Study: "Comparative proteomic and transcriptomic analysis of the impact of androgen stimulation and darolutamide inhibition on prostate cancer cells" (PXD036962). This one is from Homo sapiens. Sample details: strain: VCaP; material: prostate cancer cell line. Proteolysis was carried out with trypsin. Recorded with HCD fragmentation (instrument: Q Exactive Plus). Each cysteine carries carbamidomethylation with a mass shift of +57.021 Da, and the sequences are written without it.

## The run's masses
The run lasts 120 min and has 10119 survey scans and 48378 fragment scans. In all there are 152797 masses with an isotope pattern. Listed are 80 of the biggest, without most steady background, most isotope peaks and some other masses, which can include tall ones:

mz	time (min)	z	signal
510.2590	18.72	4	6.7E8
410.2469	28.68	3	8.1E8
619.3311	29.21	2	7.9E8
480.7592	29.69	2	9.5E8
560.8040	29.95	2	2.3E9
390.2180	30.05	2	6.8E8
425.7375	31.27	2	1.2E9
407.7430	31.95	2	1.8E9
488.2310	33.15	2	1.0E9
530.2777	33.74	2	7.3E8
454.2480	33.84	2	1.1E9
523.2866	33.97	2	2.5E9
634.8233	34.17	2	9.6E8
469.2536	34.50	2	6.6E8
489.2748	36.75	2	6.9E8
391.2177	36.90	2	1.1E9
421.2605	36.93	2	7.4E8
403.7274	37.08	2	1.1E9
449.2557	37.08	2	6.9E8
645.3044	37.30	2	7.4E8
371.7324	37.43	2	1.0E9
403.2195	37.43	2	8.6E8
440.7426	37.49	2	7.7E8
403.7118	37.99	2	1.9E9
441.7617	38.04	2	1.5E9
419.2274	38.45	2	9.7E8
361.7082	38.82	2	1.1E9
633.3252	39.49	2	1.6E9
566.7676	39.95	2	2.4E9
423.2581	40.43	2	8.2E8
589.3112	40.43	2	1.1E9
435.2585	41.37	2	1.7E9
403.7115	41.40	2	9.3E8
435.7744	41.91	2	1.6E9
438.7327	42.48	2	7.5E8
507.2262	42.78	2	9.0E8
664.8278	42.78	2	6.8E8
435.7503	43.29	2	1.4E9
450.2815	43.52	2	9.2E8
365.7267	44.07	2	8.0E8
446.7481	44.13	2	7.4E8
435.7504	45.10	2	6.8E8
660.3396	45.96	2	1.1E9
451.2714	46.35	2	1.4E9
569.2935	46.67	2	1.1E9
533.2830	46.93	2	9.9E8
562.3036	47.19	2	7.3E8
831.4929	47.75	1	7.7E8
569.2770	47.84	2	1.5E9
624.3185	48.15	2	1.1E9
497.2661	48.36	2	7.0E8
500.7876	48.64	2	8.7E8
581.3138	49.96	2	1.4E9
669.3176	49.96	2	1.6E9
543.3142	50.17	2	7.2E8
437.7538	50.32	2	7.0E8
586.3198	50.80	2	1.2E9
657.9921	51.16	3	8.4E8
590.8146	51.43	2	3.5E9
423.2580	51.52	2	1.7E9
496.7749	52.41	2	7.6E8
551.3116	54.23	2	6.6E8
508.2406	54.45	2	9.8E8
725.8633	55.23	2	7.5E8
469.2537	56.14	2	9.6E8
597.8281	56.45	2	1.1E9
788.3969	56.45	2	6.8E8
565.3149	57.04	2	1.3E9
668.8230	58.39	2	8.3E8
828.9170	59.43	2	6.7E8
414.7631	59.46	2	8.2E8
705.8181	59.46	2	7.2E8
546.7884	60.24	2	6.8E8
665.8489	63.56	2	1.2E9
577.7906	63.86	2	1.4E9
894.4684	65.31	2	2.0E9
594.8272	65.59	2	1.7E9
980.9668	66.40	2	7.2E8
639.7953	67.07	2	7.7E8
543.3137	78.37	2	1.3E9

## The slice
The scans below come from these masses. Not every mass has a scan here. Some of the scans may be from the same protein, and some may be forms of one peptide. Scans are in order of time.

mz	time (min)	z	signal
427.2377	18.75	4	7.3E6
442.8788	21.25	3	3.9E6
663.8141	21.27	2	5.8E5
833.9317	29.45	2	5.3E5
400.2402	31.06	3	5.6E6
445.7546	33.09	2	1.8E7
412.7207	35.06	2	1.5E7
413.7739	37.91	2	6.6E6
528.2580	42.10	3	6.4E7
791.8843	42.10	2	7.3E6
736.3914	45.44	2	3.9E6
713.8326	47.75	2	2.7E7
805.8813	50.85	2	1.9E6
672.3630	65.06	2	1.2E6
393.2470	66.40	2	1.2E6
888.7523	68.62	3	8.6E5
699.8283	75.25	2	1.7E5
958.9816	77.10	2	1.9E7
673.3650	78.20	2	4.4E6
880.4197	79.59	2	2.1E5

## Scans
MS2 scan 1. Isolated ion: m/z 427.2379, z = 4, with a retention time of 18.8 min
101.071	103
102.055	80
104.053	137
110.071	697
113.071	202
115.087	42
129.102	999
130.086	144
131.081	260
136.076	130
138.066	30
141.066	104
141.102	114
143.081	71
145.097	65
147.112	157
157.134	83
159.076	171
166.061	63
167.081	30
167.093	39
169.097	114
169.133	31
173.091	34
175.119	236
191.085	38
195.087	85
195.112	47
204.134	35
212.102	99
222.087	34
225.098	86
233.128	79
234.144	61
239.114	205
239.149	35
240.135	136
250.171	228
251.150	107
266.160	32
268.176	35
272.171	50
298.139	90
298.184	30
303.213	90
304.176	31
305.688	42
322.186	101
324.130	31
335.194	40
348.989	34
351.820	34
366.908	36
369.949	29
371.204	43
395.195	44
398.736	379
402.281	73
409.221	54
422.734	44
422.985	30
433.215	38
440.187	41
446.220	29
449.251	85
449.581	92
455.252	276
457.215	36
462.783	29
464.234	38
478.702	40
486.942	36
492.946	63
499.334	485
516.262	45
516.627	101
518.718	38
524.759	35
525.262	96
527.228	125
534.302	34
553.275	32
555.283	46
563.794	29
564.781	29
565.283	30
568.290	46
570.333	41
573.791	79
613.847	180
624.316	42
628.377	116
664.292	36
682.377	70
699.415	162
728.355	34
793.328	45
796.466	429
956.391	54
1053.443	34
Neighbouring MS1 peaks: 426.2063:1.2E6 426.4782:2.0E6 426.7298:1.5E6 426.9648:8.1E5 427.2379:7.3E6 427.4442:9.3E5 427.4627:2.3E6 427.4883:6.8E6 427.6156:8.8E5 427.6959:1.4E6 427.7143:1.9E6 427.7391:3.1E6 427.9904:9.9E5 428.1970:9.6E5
Matched peaks: 101.071: Q immonium, 102.055: E immonium, 110.071: H immonium, 131.081: a_2, 141.066: b_2-18, 141.102: int PA-28, 145.097: int TA-28, 159.076: b_2, 169.097: int PA, 173.091: int TA, 175.119: y_1, 212.102: b_3-18, 225.098: int HS, 250.171: y_4^2+, 251.150: int LH, 266.160: y_7^3+, 298.139: int PAE, 303.213: y_2, 305.688: y_5-18^2+, 322.186: int ALH, 398.736: y_7^2+, 402.281: y_3, 409.221: int ALHS, 422.734: precursor-18^4+, 422.985: precursor-17^4+, 440.187: int HSSQ, 455.252: y_12^3+, 462.783: y_8^2+, 492.946: y_13^3+, 499.334: y_4, 516.627: y_14^3+, 570.333: y_10^2+, 613.847: y_11^2+, 628.377: y_5, 682.377: y_12^2+, 699.415: y_6, 796.466: y_7
Suggested sequence: GTALHSSQKPAEPVKR [99%]

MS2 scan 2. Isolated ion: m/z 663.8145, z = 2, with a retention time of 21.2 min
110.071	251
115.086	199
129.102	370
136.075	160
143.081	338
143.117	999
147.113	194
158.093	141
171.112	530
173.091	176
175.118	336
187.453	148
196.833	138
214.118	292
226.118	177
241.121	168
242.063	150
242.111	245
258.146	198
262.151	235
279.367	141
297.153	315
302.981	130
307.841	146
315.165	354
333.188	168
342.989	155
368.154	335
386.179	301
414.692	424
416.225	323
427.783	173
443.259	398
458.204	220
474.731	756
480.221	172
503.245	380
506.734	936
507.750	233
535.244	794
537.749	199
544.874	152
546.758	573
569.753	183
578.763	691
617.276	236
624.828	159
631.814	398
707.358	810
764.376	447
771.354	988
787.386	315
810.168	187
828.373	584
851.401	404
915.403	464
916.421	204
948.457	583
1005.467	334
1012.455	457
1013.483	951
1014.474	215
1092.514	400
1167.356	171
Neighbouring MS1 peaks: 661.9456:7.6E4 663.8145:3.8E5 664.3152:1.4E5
Matched peaks: 110.071: H immonium, 143.117: a_2, 158.093: y_1-17, 171.112: b_2, 175.118: y_1, 242.111: int SGP, 258.146: b_3, 262.151: y_2, 297.153: b_4-18, 315.165: b_4, 333.188: y_3, 386.179: y_7^2+, 414.692: y_8^2+, 416.225: y_4-64, 458.204: y_9^2+, 474.731: y_10-64^2+, 480.221: y_4, 503.245: y_11-64^2+, 506.734: y_10^2+, 535.244: y_11^2+, 546.758: y_12-64^2+, 569.753: y_12-18^2+, 578.763: y_12^2+, 617.276: y_5, 631.814: precursor-64^2+, 707.358: y_7-64, 764.376: y_8-64, 771.354: y_7, 828.373: y_8, 915.403: y_9, 948.457: y_10-64, 1012.455: y_10, 1092.514: y_12-64
Suggested sequence: GLSGPSGPGHM(ox)ASR [99%]
Further peaks fit a co-eluting peptide: AAATPESQEPQAK (2+), giving 143.081: b_2, 147.113: y_1, 214.118: b_3, 443.259: y_4, 787.386: y_7, 1013.483: y_9

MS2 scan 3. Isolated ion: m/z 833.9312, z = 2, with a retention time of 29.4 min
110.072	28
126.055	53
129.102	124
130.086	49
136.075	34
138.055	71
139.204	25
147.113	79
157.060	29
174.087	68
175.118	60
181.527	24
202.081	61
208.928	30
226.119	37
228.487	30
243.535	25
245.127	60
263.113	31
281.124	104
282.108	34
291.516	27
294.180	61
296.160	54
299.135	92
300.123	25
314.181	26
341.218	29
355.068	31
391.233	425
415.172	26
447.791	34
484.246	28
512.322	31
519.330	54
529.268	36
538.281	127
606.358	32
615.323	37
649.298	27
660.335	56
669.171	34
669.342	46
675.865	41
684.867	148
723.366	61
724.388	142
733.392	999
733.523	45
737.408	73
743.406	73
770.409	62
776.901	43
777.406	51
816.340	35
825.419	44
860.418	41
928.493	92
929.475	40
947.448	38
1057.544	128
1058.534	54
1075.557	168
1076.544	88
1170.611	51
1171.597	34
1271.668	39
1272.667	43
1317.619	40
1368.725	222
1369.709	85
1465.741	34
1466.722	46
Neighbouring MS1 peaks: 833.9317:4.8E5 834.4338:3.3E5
Matched peaks: 110.072: H immonium, 129.102: y_1-18, 130.086: y_1-17, 147.113: y_1, 174.087: a_2, 202.081: b_2, 245.127: int PF, 281.124: b_3-18, 282.108: b_3-17, 294.180: y_2, 296.160: int PPT, 299.135: b_3, 391.233: y_3, 519.330: y_4, 529.268: y_9^2+, 606.358: y_5, 675.865: y_12-18^2+, 684.867: y_12^2+, 724.388: y_13-18^2+, 733.392: y_13^2+, 743.406: y_6, 776.901: y_14^2+, 777.406: y_14^2+ 13C, 825.419: precursor-17^2+, 928.493: y_8, 1057.544: y_9, 1170.611: y_10, 1271.668: y_11, 1272.667: y_11 13C, 1368.725: y_12
Suggested sequence: NSPPTLEGQHSKPFK [99%]

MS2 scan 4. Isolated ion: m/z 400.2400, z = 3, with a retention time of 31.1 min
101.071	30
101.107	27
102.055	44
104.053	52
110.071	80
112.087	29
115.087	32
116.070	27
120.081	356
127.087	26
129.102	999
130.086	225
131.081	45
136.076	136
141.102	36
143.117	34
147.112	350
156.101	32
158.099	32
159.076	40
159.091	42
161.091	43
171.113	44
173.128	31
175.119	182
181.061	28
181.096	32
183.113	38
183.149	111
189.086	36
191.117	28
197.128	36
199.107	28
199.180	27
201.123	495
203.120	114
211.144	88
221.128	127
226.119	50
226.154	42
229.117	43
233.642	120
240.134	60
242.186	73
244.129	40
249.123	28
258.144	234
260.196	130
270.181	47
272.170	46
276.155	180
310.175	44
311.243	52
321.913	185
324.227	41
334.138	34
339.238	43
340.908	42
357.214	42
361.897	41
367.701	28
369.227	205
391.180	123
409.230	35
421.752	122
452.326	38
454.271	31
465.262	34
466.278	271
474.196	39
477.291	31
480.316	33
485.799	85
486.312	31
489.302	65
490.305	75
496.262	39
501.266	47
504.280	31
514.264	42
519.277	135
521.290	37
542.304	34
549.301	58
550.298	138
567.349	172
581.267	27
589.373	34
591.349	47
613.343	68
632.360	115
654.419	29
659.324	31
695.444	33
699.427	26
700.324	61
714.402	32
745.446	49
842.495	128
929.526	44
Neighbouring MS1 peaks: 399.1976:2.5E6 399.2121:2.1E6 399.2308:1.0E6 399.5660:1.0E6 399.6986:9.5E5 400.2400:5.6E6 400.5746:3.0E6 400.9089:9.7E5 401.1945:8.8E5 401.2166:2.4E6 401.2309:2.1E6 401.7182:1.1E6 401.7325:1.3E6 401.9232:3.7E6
Matched peaks: 101.107: K immonium, 102.055: E immonium, 129.102: y_1-18, 130.086: y_1-17, 147.112: y_1, 201.123: a_2, 229.117: b_2, 258.144: y_2-18, 276.155: y_2, 324.227: int PII, 339.238: int IKP, 357.214: b_3, 361.897: y_9^3+, 391.180: y_3, 421.752: y_7^2+, 477.291: y_8-17^2+, 485.799: y_8^2+, 501.266: y_4-18, 519.277: y_4, 567.349: b_5, 632.360: y_5, 745.446: y_6, 842.495: y_7
Suggested sequence: DIKPIIKDEK [99%]

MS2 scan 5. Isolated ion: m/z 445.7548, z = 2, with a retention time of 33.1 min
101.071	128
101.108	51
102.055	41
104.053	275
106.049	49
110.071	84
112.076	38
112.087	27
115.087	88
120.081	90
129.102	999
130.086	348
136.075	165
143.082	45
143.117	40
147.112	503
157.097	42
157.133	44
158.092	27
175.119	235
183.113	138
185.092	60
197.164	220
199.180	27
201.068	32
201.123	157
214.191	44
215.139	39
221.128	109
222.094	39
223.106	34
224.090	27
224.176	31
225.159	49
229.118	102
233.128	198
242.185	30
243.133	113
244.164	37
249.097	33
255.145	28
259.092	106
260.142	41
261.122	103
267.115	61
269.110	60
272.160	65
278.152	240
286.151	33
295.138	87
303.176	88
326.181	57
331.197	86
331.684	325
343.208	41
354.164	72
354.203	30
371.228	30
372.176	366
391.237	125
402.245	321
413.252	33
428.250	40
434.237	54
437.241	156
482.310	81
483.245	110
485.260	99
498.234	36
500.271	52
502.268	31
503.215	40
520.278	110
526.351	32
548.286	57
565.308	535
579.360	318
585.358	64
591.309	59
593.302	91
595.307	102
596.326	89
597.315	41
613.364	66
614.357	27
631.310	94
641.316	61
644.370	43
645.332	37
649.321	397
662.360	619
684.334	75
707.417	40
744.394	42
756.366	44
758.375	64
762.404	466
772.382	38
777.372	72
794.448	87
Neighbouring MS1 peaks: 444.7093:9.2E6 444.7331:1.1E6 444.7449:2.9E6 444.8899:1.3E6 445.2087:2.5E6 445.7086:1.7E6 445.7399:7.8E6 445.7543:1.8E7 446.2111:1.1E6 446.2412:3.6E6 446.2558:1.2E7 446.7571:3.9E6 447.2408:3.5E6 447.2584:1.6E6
Matched peaks: 101.108: a_1, 102.055: E immonium, 104.053: M immonium, 129.102: y_1-18, 130.086: y_1-17, 147.112: y_1, 214.191: a_2, 224.176: b_2-18, 225.159: b_2-17, 242.185: b_2, 260.142: y_2-18, 261.122: y_2-17, 278.152: y_2, 354.164: int LEE-18, 354.203: b_3-17, 371.228: b_3, 372.176: int LEE, 391.237: y_3, 437.241: precursor-17^2+, 483.245: b_4-17, 485.260: int LEEL, 500.271: b_4, 502.268: y_4-18, 503.215: int EELM, 520.278: y_4, 596.326: b_5-17, 631.310: y_5-18, 649.321: y_5, 744.394: b_6, 762.404: y_6
Suggested sequence: KLEELMK [95%]

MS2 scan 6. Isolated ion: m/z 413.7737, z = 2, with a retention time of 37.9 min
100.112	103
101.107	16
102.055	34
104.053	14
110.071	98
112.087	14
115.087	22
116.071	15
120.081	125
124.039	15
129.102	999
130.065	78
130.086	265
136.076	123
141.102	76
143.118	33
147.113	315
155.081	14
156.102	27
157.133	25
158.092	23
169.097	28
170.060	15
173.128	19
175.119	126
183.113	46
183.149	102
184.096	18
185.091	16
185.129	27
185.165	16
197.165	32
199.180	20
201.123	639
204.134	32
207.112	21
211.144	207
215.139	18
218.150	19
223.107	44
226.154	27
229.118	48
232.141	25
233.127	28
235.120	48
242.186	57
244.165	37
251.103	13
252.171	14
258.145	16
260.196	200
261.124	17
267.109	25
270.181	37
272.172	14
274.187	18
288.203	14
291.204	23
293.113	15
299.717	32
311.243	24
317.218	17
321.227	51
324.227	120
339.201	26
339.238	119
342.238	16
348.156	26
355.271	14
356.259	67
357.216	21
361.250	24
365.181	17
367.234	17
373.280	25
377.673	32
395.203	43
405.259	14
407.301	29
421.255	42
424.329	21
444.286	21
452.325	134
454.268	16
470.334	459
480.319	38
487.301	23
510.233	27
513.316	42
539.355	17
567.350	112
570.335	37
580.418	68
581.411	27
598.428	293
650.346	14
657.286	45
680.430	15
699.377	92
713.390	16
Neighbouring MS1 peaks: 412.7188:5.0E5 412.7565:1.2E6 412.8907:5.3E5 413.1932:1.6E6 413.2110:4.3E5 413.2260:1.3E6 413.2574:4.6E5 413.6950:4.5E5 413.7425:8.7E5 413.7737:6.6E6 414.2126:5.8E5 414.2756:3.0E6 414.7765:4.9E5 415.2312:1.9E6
Against scan 4, the neutral mass is about 372.17 Da lighter. The peaks in common include scan 4's b_2, b_3, b_5 and y_1. Moved by the same mass, divided by the ion's charge: that scan's y_5 to 260.196 (y_2 here), y_6 to 373.280 (y_3 here), y_7 to 470.334 (y_4 here), y_8^2+ to 299.717 (y_5^2+ here).
Matched peaks: 101.107: K immonium, 129.102: y_1-18, 130.086: y_1-17, 147.113: y_1, 201.123: a_2, 229.118: b_2, 242.186: y_2-18, 260.196: y_2, 291.204: y_5-17^2+, 299.717: y_5^2+, 324.227: int PII, 339.201: b_3-18, 339.238: int IKP, 355.271: y_3-18, 356.259: y_6^2+, 357.216: b_3, 373.280: y_3, 405.259: precursor-17^2+, 452.325: y_4-18, 454.268: b_4, 470.334: y_4, 539.355: a_5, 567.350: b_5, 598.428: y_5, 680.430: b_6
Suggested sequence: DIKPIIK [95%]

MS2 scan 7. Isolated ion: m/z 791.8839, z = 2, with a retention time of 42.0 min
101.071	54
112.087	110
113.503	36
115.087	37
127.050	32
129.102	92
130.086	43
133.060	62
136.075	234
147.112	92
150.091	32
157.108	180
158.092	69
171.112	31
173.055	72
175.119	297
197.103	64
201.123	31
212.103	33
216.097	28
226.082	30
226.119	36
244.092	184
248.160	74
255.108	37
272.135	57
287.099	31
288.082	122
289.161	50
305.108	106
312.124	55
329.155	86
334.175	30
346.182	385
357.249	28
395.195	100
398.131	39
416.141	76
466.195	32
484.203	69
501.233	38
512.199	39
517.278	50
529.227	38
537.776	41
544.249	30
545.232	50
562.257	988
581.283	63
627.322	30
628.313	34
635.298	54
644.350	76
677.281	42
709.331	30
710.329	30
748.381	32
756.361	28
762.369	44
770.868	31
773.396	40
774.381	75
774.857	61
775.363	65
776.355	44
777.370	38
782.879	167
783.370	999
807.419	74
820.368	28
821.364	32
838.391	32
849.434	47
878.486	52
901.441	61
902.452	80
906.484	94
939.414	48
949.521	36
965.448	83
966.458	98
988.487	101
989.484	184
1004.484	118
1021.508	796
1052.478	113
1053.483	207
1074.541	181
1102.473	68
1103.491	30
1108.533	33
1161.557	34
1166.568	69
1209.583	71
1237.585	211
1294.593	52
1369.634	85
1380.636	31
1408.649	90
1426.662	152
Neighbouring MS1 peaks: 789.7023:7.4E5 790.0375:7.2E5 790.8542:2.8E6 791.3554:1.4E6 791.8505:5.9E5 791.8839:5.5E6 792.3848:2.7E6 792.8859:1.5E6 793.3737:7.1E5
Matched peaks: 112.087: R-17 immonium, 136.075: Y immonium, 157.108: y_1-18, 158.092: y_1-17, 171.112: int GL, 175.119: y_1, 197.103: b_2-17, 212.103: int GPG, 272.135: y_2-17, 289.161: y_2, 329.155: y_3-17, 334.175: int GLY, 346.182: y_3, 544.249: y_5-18, 545.232: y_5-17, 562.257: y_5, 627.322: b_6-17, 644.350: b_6, 677.281: y_6, 776.355: y_7, 782.879: precursor-18^2+, 783.370: precursor-17^2+, 807.419: b_7, 878.486: a_8, 906.484: b_8, 939.414: y_8, 1004.484: b_9-17, 1021.508: b_9, 1102.473: y_9, 1108.533: b_10, 1209.583: a_11, 1237.585: b_11, 1294.593: b_12, 1369.634: y_12, 1408.649: b_13, 1426.662: y_13
Suggested sequence: RGPGLYYVDSEGNR [99%]
Further peaks fit a co-eluting peptide: GDDQLSGAQQWM(ox)TK (2+), giving 147.112: y_1, 173.055: b_2, 248.160: y_2, 288.082: b_3, 395.195: y_3, 416.141: b_4, 529.227: b_5, 709.331: y_5, 965.448: y_8, 1052.478: y_9

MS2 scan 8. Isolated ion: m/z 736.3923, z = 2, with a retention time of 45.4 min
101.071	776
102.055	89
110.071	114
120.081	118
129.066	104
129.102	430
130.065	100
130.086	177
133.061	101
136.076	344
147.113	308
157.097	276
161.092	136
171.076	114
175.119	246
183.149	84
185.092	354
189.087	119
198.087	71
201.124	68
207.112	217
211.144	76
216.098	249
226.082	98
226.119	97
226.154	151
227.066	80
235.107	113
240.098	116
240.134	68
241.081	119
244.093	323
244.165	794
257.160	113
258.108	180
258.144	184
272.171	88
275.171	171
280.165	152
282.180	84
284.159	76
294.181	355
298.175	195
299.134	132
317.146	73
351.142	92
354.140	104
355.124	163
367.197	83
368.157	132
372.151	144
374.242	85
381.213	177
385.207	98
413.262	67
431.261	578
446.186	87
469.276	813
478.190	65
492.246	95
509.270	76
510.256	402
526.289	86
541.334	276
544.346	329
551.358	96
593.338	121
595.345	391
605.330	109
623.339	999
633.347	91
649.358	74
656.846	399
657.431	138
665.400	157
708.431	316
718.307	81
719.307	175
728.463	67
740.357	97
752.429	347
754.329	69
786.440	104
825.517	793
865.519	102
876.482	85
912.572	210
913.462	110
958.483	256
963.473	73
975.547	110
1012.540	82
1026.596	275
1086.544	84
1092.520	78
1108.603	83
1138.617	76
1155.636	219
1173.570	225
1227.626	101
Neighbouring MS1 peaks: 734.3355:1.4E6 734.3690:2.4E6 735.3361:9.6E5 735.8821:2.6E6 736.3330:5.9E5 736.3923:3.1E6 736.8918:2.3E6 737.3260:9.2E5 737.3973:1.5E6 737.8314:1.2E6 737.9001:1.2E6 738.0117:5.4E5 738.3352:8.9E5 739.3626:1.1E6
Matched peaks: 101.071: Q immonium, 102.055: E immonium, 129.102: y_1-18, 130.086: y_1-17, 147.113: y_1, 161.092: a_2, 171.076: b_2-18, 189.087: b_2, 257.160: y_2-18, 258.144: y_2-17, 275.171: y_2, 282.180: int PAL, 299.134: b_3-18, 317.146: b_3, 354.140: int QEN-18, 372.151: int QEN, 374.242: y_3, 413.262: y_8^2+, 431.261: y_4, 446.186: b_4, 544.346: y_5, 551.358: int PALLGV, 633.347: y_12-18^2+, 657.431: y_6, 728.463: y_7, 825.517: y_8, 1026.596: y_10, 1138.617: y_11-17, 1155.636: y_11
Suggested sequence: TSQENSPALLGVQK [99%]

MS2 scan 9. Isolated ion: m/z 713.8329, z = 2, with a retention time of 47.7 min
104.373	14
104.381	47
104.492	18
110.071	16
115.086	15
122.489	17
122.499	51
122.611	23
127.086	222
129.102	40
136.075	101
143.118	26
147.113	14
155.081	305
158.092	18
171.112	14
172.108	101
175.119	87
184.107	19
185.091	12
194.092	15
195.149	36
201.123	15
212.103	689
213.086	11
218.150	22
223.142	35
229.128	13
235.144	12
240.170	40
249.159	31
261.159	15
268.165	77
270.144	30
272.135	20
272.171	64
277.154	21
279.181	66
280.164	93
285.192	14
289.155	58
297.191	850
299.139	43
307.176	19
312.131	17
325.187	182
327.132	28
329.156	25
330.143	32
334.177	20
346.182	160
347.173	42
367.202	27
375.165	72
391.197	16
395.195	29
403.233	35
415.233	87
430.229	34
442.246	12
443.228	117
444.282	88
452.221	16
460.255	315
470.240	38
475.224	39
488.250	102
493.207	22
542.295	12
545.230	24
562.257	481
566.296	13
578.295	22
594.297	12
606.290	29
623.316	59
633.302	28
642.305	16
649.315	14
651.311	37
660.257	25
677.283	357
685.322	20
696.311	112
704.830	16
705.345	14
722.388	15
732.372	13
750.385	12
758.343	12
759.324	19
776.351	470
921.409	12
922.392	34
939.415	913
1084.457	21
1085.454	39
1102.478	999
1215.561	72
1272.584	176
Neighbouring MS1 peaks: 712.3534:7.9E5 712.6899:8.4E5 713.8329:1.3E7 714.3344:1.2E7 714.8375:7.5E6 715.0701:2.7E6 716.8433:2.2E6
Against scan 7, this peptide measures about 156.10 Da lighter. The peaks in common include that scan's y_1, y_3, y_5, y_6, y_7, y_8 and y_9. Moved by the same mass: that scan's b_6 to 488.250 (b_5 here), b_7 to 651.311 (b_6 here), b_8 to 750.385 (b_7 here).
Matched peaks: 127.086: a_2, 136.075: Y immonium, 143.118: int GL-28, 155.081: b_2, 158.092: y_1-17, 171.112: int GL, 175.119: y_1, 184.107: a_3, 194.092: b_3-18, 212.103: b_3, 249.159: int LY-28, 268.165: int PGL, 272.135: y_2-17, 277.154: int LY, 297.191: a_4, 299.139: int YY-28, 307.176: b_4-18, 325.187: b_4, 327.132: int YY, 329.156: y_3-17, 330.143: y_6-18^2+, 334.177: int GLY, 346.182: y_3, 460.255: a_5, 470.240: b_5-18, 475.224: y_4, 488.250: b_5, 545.230: y_5-17, 562.257: y_5, 623.316: a_6, 633.302: b_6-18, 651.311: b_6, 660.257: y_6-17, 677.283: y_6, 685.322: y_12^2+, 704.830: precursor-18^2+, 722.388: a_7, 732.372: b_7-18, 750.385: b_7, 758.343: y_7-18, 759.324: y_7-17, 776.351: y_7, 921.409: y_8-18, 922.392: y_8-17, 939.415: y_8, 1085.454: y_9-17, 1102.478: y_9, 1215.561: y_10, 1272.584: y_11
Suggested sequence: GPGLYYVDSEGNR [99%]

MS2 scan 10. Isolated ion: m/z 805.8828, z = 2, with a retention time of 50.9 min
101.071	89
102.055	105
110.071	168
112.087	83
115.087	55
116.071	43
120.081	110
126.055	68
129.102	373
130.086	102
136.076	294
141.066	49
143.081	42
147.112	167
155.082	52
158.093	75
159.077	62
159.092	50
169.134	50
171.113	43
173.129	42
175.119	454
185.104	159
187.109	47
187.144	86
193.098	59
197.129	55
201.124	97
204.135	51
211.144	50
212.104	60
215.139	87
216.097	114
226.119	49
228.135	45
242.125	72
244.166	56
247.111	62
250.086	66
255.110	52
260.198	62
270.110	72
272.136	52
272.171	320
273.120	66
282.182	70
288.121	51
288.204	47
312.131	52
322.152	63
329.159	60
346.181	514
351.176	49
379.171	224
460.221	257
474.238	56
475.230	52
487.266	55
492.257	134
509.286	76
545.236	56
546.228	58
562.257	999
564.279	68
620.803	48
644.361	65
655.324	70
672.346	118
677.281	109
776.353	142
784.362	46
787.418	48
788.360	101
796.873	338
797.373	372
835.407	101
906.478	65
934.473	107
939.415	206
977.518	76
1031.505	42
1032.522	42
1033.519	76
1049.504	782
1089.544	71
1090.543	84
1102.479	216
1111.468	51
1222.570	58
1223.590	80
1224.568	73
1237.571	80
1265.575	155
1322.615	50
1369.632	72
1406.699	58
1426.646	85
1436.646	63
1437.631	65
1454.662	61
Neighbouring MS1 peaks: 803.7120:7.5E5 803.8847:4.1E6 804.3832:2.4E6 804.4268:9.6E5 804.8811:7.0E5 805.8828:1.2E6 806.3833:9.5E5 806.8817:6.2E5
Relative to scan 7, this peptide measures about 28.00 Da heavier. Recurring here: scan 7's y_3, y_5, y_6, y_7, y_8, y_9, y_12 and y_13. Moved by the same mass: that scan's b_6 to 672.346, b_7 to 835.407, b_8 to 934.473, b_9 to 1049.504, b_11 to 1265.575.
Matched peaks: 102.055: E immonium, 112.087: R-17 immonium, 136.076: Y immonium, 155.082: int GP, 158.093: y_1-17, 171.113: int GL, 175.119: y_1, 185.104: b_1, 212.104: int GPG, 242.125: b_2, 272.136: y_2-17, 322.152: b_3-17, 329.159: y_3-17, 346.181: y_3, 379.171: b_4-17, 475.230: y_4, 492.257: b_5-17, 509.286: b_5, 545.236: y_5-17, 562.257: y_5, 655.324: b_6-17, 672.346: b_6, 677.281: y_6, 776.353: y_7, 796.873: precursor-18^2+, 797.373: precursor-17^2+, 835.407: b_7, 906.478: a_8, 934.473: b_8, 939.415: y_8, 1031.505: b_9-18, 1049.504: b_9, 1102.479: y_9, 1265.575: b_11, 1322.615: b_12, 1369.632: y_12, 1426.646: y_13, 1436.646: b_13
Suggested sequence: (fo)-RGPGLYYVDSEGNR [90%]

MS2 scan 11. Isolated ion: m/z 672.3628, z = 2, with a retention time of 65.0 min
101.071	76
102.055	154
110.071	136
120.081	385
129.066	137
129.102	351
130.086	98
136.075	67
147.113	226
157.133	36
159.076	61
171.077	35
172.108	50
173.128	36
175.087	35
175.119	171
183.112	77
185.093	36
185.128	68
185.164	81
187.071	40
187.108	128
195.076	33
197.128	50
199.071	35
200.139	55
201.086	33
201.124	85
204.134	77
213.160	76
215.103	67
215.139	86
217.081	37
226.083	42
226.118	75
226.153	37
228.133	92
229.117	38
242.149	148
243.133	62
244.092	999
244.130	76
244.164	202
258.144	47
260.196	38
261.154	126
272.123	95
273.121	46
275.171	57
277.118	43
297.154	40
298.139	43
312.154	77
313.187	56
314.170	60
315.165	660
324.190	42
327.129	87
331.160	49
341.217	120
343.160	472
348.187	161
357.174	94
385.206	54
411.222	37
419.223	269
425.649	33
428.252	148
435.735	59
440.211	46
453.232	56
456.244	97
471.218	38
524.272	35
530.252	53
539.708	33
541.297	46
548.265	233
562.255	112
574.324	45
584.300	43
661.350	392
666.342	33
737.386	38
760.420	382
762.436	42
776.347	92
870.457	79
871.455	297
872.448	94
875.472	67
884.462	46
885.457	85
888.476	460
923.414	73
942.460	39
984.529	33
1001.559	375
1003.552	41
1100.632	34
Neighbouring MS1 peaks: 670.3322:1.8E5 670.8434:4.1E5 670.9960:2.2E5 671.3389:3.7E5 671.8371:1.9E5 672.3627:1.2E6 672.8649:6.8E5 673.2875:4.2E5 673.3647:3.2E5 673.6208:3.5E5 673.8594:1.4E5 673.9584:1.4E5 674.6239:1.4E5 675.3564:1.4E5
Matched peaks: 101.071: a_2, 102.055: E immonium, 129.066: b_2, 129.102: y_1-18, 130.086: y_1-17, 147.113: y_1, 159.076: int AS, 185.164: int VI-28, 187.108: int DV-28, 200.139: int QV-28, 201.086: int EA, 213.160: int VI, 215.103: int DV, 215.139: int LE-28, 226.083: b_3-18, 228.133: int QV, 242.149: int IQ, 243.133: int LE, 244.092: b_3, 244.130: y_2-17, 261.154: y_2, 272.123: int GDV, 273.121: int ASN, 314.170: int LEA, 315.165: a_4, 331.160: y_3-17, 341.217: int VIQ, 343.160: b_4, 348.187: y_3, 385.206: int GDVI, 419.223: y_4, 428.252: a_5, 435.735: y_8-18^2+, 456.244: b_5, 530.252: y_5-18, 548.265: y_5, 584.300: b_6, 661.350: y_6, 666.342: b_7-17, 760.420: y_7, 871.455: y_8-17, 888.476: y_8, 984.529: y_9-17, 1001.559: y_9, 1100.632: y_10
Suggested sequence: AGDVIQVLEASNK [99%]

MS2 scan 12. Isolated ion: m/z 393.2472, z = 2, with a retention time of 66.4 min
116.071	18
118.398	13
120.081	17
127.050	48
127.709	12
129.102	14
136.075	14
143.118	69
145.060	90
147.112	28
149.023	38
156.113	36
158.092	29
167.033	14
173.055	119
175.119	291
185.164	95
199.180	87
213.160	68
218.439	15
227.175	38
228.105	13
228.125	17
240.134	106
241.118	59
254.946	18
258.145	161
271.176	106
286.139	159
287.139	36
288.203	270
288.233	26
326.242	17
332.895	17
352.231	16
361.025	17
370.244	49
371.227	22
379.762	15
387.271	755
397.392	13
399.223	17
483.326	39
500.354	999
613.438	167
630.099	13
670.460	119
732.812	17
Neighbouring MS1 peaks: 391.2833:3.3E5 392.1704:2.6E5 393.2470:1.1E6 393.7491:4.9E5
Matched peaks: 145.060: a_2, 158.092: y_1-17, 173.055: b_2, 175.119: y_1, 185.164: int IV-28, 199.180: int II-28, 213.160: int IV, 227.175: int II, 258.145: a_3, 271.176: y_2-17, 286.139: b_3, 288.203: y_2, 326.242: int IIV, 370.244: y_3-17, 371.227: a_4, 387.271: y_3, 399.223: b_4, 483.326: y_4-17, 500.354: y_4, 613.438: y_5
Suggested sequence: GDIIVLR [30%]; or GDLLVLR [30%]; or GDLIVIR [30%]
Leucine and isoleucine cannot be told apart here.

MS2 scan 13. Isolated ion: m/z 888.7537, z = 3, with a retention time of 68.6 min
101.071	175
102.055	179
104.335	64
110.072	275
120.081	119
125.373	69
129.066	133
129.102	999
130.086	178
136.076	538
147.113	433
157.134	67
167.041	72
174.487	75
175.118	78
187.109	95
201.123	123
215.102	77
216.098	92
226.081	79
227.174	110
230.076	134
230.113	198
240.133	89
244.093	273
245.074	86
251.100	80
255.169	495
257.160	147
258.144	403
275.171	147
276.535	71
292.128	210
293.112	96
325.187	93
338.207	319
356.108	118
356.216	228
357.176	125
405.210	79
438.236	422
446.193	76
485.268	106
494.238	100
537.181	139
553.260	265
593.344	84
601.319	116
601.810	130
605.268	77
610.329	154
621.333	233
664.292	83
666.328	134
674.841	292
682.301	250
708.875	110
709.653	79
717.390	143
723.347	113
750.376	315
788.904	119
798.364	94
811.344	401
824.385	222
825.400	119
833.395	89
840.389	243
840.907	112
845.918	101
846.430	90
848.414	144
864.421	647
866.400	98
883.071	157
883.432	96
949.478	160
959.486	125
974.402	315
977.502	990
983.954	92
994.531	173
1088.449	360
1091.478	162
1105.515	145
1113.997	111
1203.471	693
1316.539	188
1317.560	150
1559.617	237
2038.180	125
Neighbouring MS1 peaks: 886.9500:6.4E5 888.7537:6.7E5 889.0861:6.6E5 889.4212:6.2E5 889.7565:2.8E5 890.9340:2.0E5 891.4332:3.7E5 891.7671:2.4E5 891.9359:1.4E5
Matched peaks: 101.071: Q immonium, 102.055: E immonium, 110.072: H immonium, 129.102: y_1-18, 130.086: y_1-17, 136.076: Y immonium, 147.113: y_1, 216.098: int EN-28, 226.081: int EN-18, 227.174: a_2, 230.076: int DN, 230.113: int TQ, 244.093: int EN, 245.074: int ED, 255.169: b_2, 257.160: y_2-18, 258.144: y_2-17, 275.171: y_2, 292.128: int YQ, 293.112: int YE, 338.207: b_3-18, 356.216: b_3, 357.176: int ENI, 438.236: y_3, 485.268: int ENIK, 494.238: int HENI, 537.181: int YEED, 553.260: y_4, 601.319: b_10-18^2+, 601.810: b_10-17^2+, 610.329: b_10^2+, 621.333: b_5, 664.292: y_5-18, 666.328: b_11-17^2+, 674.841: b_11^2+, 682.301: y_5, 750.376: b_6, 788.904: b_13^2+, 811.344: y_6, 845.918: b_14^2+, 864.421: b_7, 883.071: precursor-17^3+, 959.486: b_8-18, 974.402: y_7, 977.502: b_8, 1088.449: y_8, 1113.997: b_18^2+, 1203.471: y_9, 1316.539: y_10
Suggested sequence: (fo)-LLTQHENIKNEIDNYEEDYQK [90%]

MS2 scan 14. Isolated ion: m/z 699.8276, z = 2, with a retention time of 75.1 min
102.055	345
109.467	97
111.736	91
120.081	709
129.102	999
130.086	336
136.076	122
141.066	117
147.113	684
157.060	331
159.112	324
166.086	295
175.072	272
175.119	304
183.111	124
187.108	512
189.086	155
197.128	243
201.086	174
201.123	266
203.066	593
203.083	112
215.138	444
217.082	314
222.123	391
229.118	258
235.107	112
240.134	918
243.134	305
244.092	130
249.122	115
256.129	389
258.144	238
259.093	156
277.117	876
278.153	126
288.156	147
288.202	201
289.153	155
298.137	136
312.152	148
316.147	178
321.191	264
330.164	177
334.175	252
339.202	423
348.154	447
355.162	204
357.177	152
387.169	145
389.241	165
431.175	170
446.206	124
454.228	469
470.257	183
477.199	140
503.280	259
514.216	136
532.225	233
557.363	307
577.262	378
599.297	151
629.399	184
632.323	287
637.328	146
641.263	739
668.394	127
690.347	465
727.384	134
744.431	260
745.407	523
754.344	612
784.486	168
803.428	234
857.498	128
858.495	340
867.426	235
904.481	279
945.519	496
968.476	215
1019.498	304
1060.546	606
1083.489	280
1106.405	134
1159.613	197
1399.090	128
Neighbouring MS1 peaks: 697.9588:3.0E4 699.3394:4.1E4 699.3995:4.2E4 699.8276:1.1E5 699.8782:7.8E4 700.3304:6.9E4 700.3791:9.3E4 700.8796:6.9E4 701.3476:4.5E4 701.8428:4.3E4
Matched peaks: 102.055: E immonium, 129.102: y_1-18, 130.086: y_1-17, 147.113: y_1, 175.072: a_2, 203.066: b_2, 278.153: y_2, 288.156: a_3, 298.137: b_3-18, 312.152: int LDT-18, 316.147: b_3, 330.164: int LDT, 431.175: b_4, 477.199: int LSM(ox)E, 514.216: b_5-18, 532.225: b_5, 577.262: y_5-64, 641.263: y_5, 690.347: y_6-64, 754.344: y_6, 803.428: y_7-64, 867.426: y_7, 904.481: y_8-64, 968.476: y_8, 1019.498: y_9-64, 1083.489: y_9
Suggested sequence: SDLDTLLSM(ox)EMK [95%]

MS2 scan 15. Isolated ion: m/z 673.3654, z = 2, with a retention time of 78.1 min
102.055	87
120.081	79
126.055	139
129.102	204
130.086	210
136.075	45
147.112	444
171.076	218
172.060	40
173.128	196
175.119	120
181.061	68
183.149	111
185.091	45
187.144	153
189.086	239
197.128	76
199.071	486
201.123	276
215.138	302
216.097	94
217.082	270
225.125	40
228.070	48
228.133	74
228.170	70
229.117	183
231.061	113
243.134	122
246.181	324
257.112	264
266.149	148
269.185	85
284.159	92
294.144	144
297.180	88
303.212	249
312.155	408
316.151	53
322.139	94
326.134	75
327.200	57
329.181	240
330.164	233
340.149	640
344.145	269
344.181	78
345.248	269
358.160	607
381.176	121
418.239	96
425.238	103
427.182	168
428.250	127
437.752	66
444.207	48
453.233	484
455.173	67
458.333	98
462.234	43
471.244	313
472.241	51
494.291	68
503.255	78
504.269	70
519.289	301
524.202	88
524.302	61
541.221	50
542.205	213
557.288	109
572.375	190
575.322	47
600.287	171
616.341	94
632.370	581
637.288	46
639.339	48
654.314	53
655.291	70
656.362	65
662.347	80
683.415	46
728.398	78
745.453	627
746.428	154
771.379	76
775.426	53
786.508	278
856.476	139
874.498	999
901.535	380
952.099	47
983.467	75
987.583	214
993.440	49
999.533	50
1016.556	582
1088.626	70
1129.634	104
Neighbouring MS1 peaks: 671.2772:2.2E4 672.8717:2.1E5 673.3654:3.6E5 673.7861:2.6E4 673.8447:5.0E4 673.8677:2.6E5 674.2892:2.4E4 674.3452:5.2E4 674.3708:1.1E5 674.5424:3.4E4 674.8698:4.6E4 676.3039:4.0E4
Matched peaks: 102.055: a_1, 129.102: y_1-18, 130.086: y_1-17, 147.112: y_1, 189.086: a_2, 199.071: b_2-18, 217.082: b_2, 228.170: y_2-18, 246.181: y_2, 312.155: b_3-18, 316.151: int SLD, 327.200: int NLV, 329.181: int LTN, 330.164: b_3, 344.145: int LDD, 345.248: y_3, 427.182: b_4-18, 428.250: int TNLV, 444.207: int DLTN, 458.333: y_4, 542.205: b_5-18, 572.375: y_5, 655.291: b_6-18, 786.508: y_7, 901.535: y_8, 983.467: b_9-18, 999.533: y_9-17, 1016.556: y_9, 1129.634: y_10
Suggested sequence: ESLDDLTNLVVK [99%]

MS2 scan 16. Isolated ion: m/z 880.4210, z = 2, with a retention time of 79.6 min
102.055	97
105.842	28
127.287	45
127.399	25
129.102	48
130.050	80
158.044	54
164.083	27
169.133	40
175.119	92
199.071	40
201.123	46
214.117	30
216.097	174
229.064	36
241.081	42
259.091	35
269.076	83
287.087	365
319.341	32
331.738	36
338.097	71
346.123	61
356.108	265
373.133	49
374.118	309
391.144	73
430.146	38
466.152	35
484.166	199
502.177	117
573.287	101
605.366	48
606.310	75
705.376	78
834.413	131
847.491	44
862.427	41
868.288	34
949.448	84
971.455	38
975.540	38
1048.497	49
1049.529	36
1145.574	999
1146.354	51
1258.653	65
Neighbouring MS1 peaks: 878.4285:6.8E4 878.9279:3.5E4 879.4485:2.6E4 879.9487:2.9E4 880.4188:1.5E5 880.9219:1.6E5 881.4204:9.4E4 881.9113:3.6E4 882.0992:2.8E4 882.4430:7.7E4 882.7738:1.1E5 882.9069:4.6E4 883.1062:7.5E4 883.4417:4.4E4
Matched peaks: 102.055: E immonium, 130.050: a_1, 158.044: b_1, 175.119: y_1, 216.097: int SQ, 259.091: a_2, 269.076: b_2-18, 287.087: b_2, 346.123: a_3, 356.108: b_3-18, 374.118: b_3, 484.166: b_4-18, 502.177: b_4, 573.287: y_9^2+, 606.310: y_4, 705.376: y_5, 834.413: y_6, 949.448: y_7, 1145.574: y_9, 1258.653: y_10
Suggested sequence: (fo)-EESQIPVDEVFFHR [90%]

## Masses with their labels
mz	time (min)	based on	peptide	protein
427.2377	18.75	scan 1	GTALHSSQKPAEPVKR	STK25
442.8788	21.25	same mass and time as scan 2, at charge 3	GLSGPSGPGHM(ox)ASR	SAFB2
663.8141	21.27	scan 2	GLSGPSGPGHM(ox)ASR	SAFB2
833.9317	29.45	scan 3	NSPPTLEGQHSKPFK	STK25
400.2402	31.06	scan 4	DIKPIIKDEK	SAFB2
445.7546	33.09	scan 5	KLEELMK	HSPH1 (or a close relative)
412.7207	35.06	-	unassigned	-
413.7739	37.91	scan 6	DIKPIIK	SAFB2 (or a close relative)
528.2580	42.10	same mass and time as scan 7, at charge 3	RGPGLYYVDSEGNR	PSMB5
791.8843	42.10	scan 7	RGPGLYYVDSEGNR	PSMB5
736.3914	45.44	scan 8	TSQENSPALLGVQK	ANKHD1
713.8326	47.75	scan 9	GPGLYYVDSEGNR	PSMB5
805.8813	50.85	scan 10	(fo)-RGPGLYYVDSEGNR	PSMB5
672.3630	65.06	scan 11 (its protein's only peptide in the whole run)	AGDVIQVLEASNK	SPATA13 (rests on one peptide)
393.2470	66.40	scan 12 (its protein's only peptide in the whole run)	GDIIVLR (I or L uncertain)	FCRLA (or a close relative) (rests on one peptide)
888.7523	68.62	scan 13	(fo)-LLTQHENIKNEIDNYEEDYQK	SPTBN1
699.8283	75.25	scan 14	SDLDTLLSM(ox)EMK	ELMO2
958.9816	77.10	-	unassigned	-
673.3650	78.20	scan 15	ESLDDLTNLVVK	IDE
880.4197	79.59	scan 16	(fo)-EESQIPVDEVFFHR	CEBPZ

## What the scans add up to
- Scans 1 and 3: 2 peptides of Serine/threonine-protein kinase 25 (STK25, O00506). These scans cover residues 230-244 and 336-351 of its 426 residues.
- Scans 2, 4 and 6: 3 peptides of Scaffold attachment factor B2 (SAFB2, Q14151). These scans cover residues 389-398 and 884-897 of its 953 residues. 1 of the peptides could also come from a close relative.
- Scans 7, 9 and 10: 2 peptides of Proteasome subunit beta type-5 (PSMB5, P28074). These scans cover residues 166-179 of its 263 residues.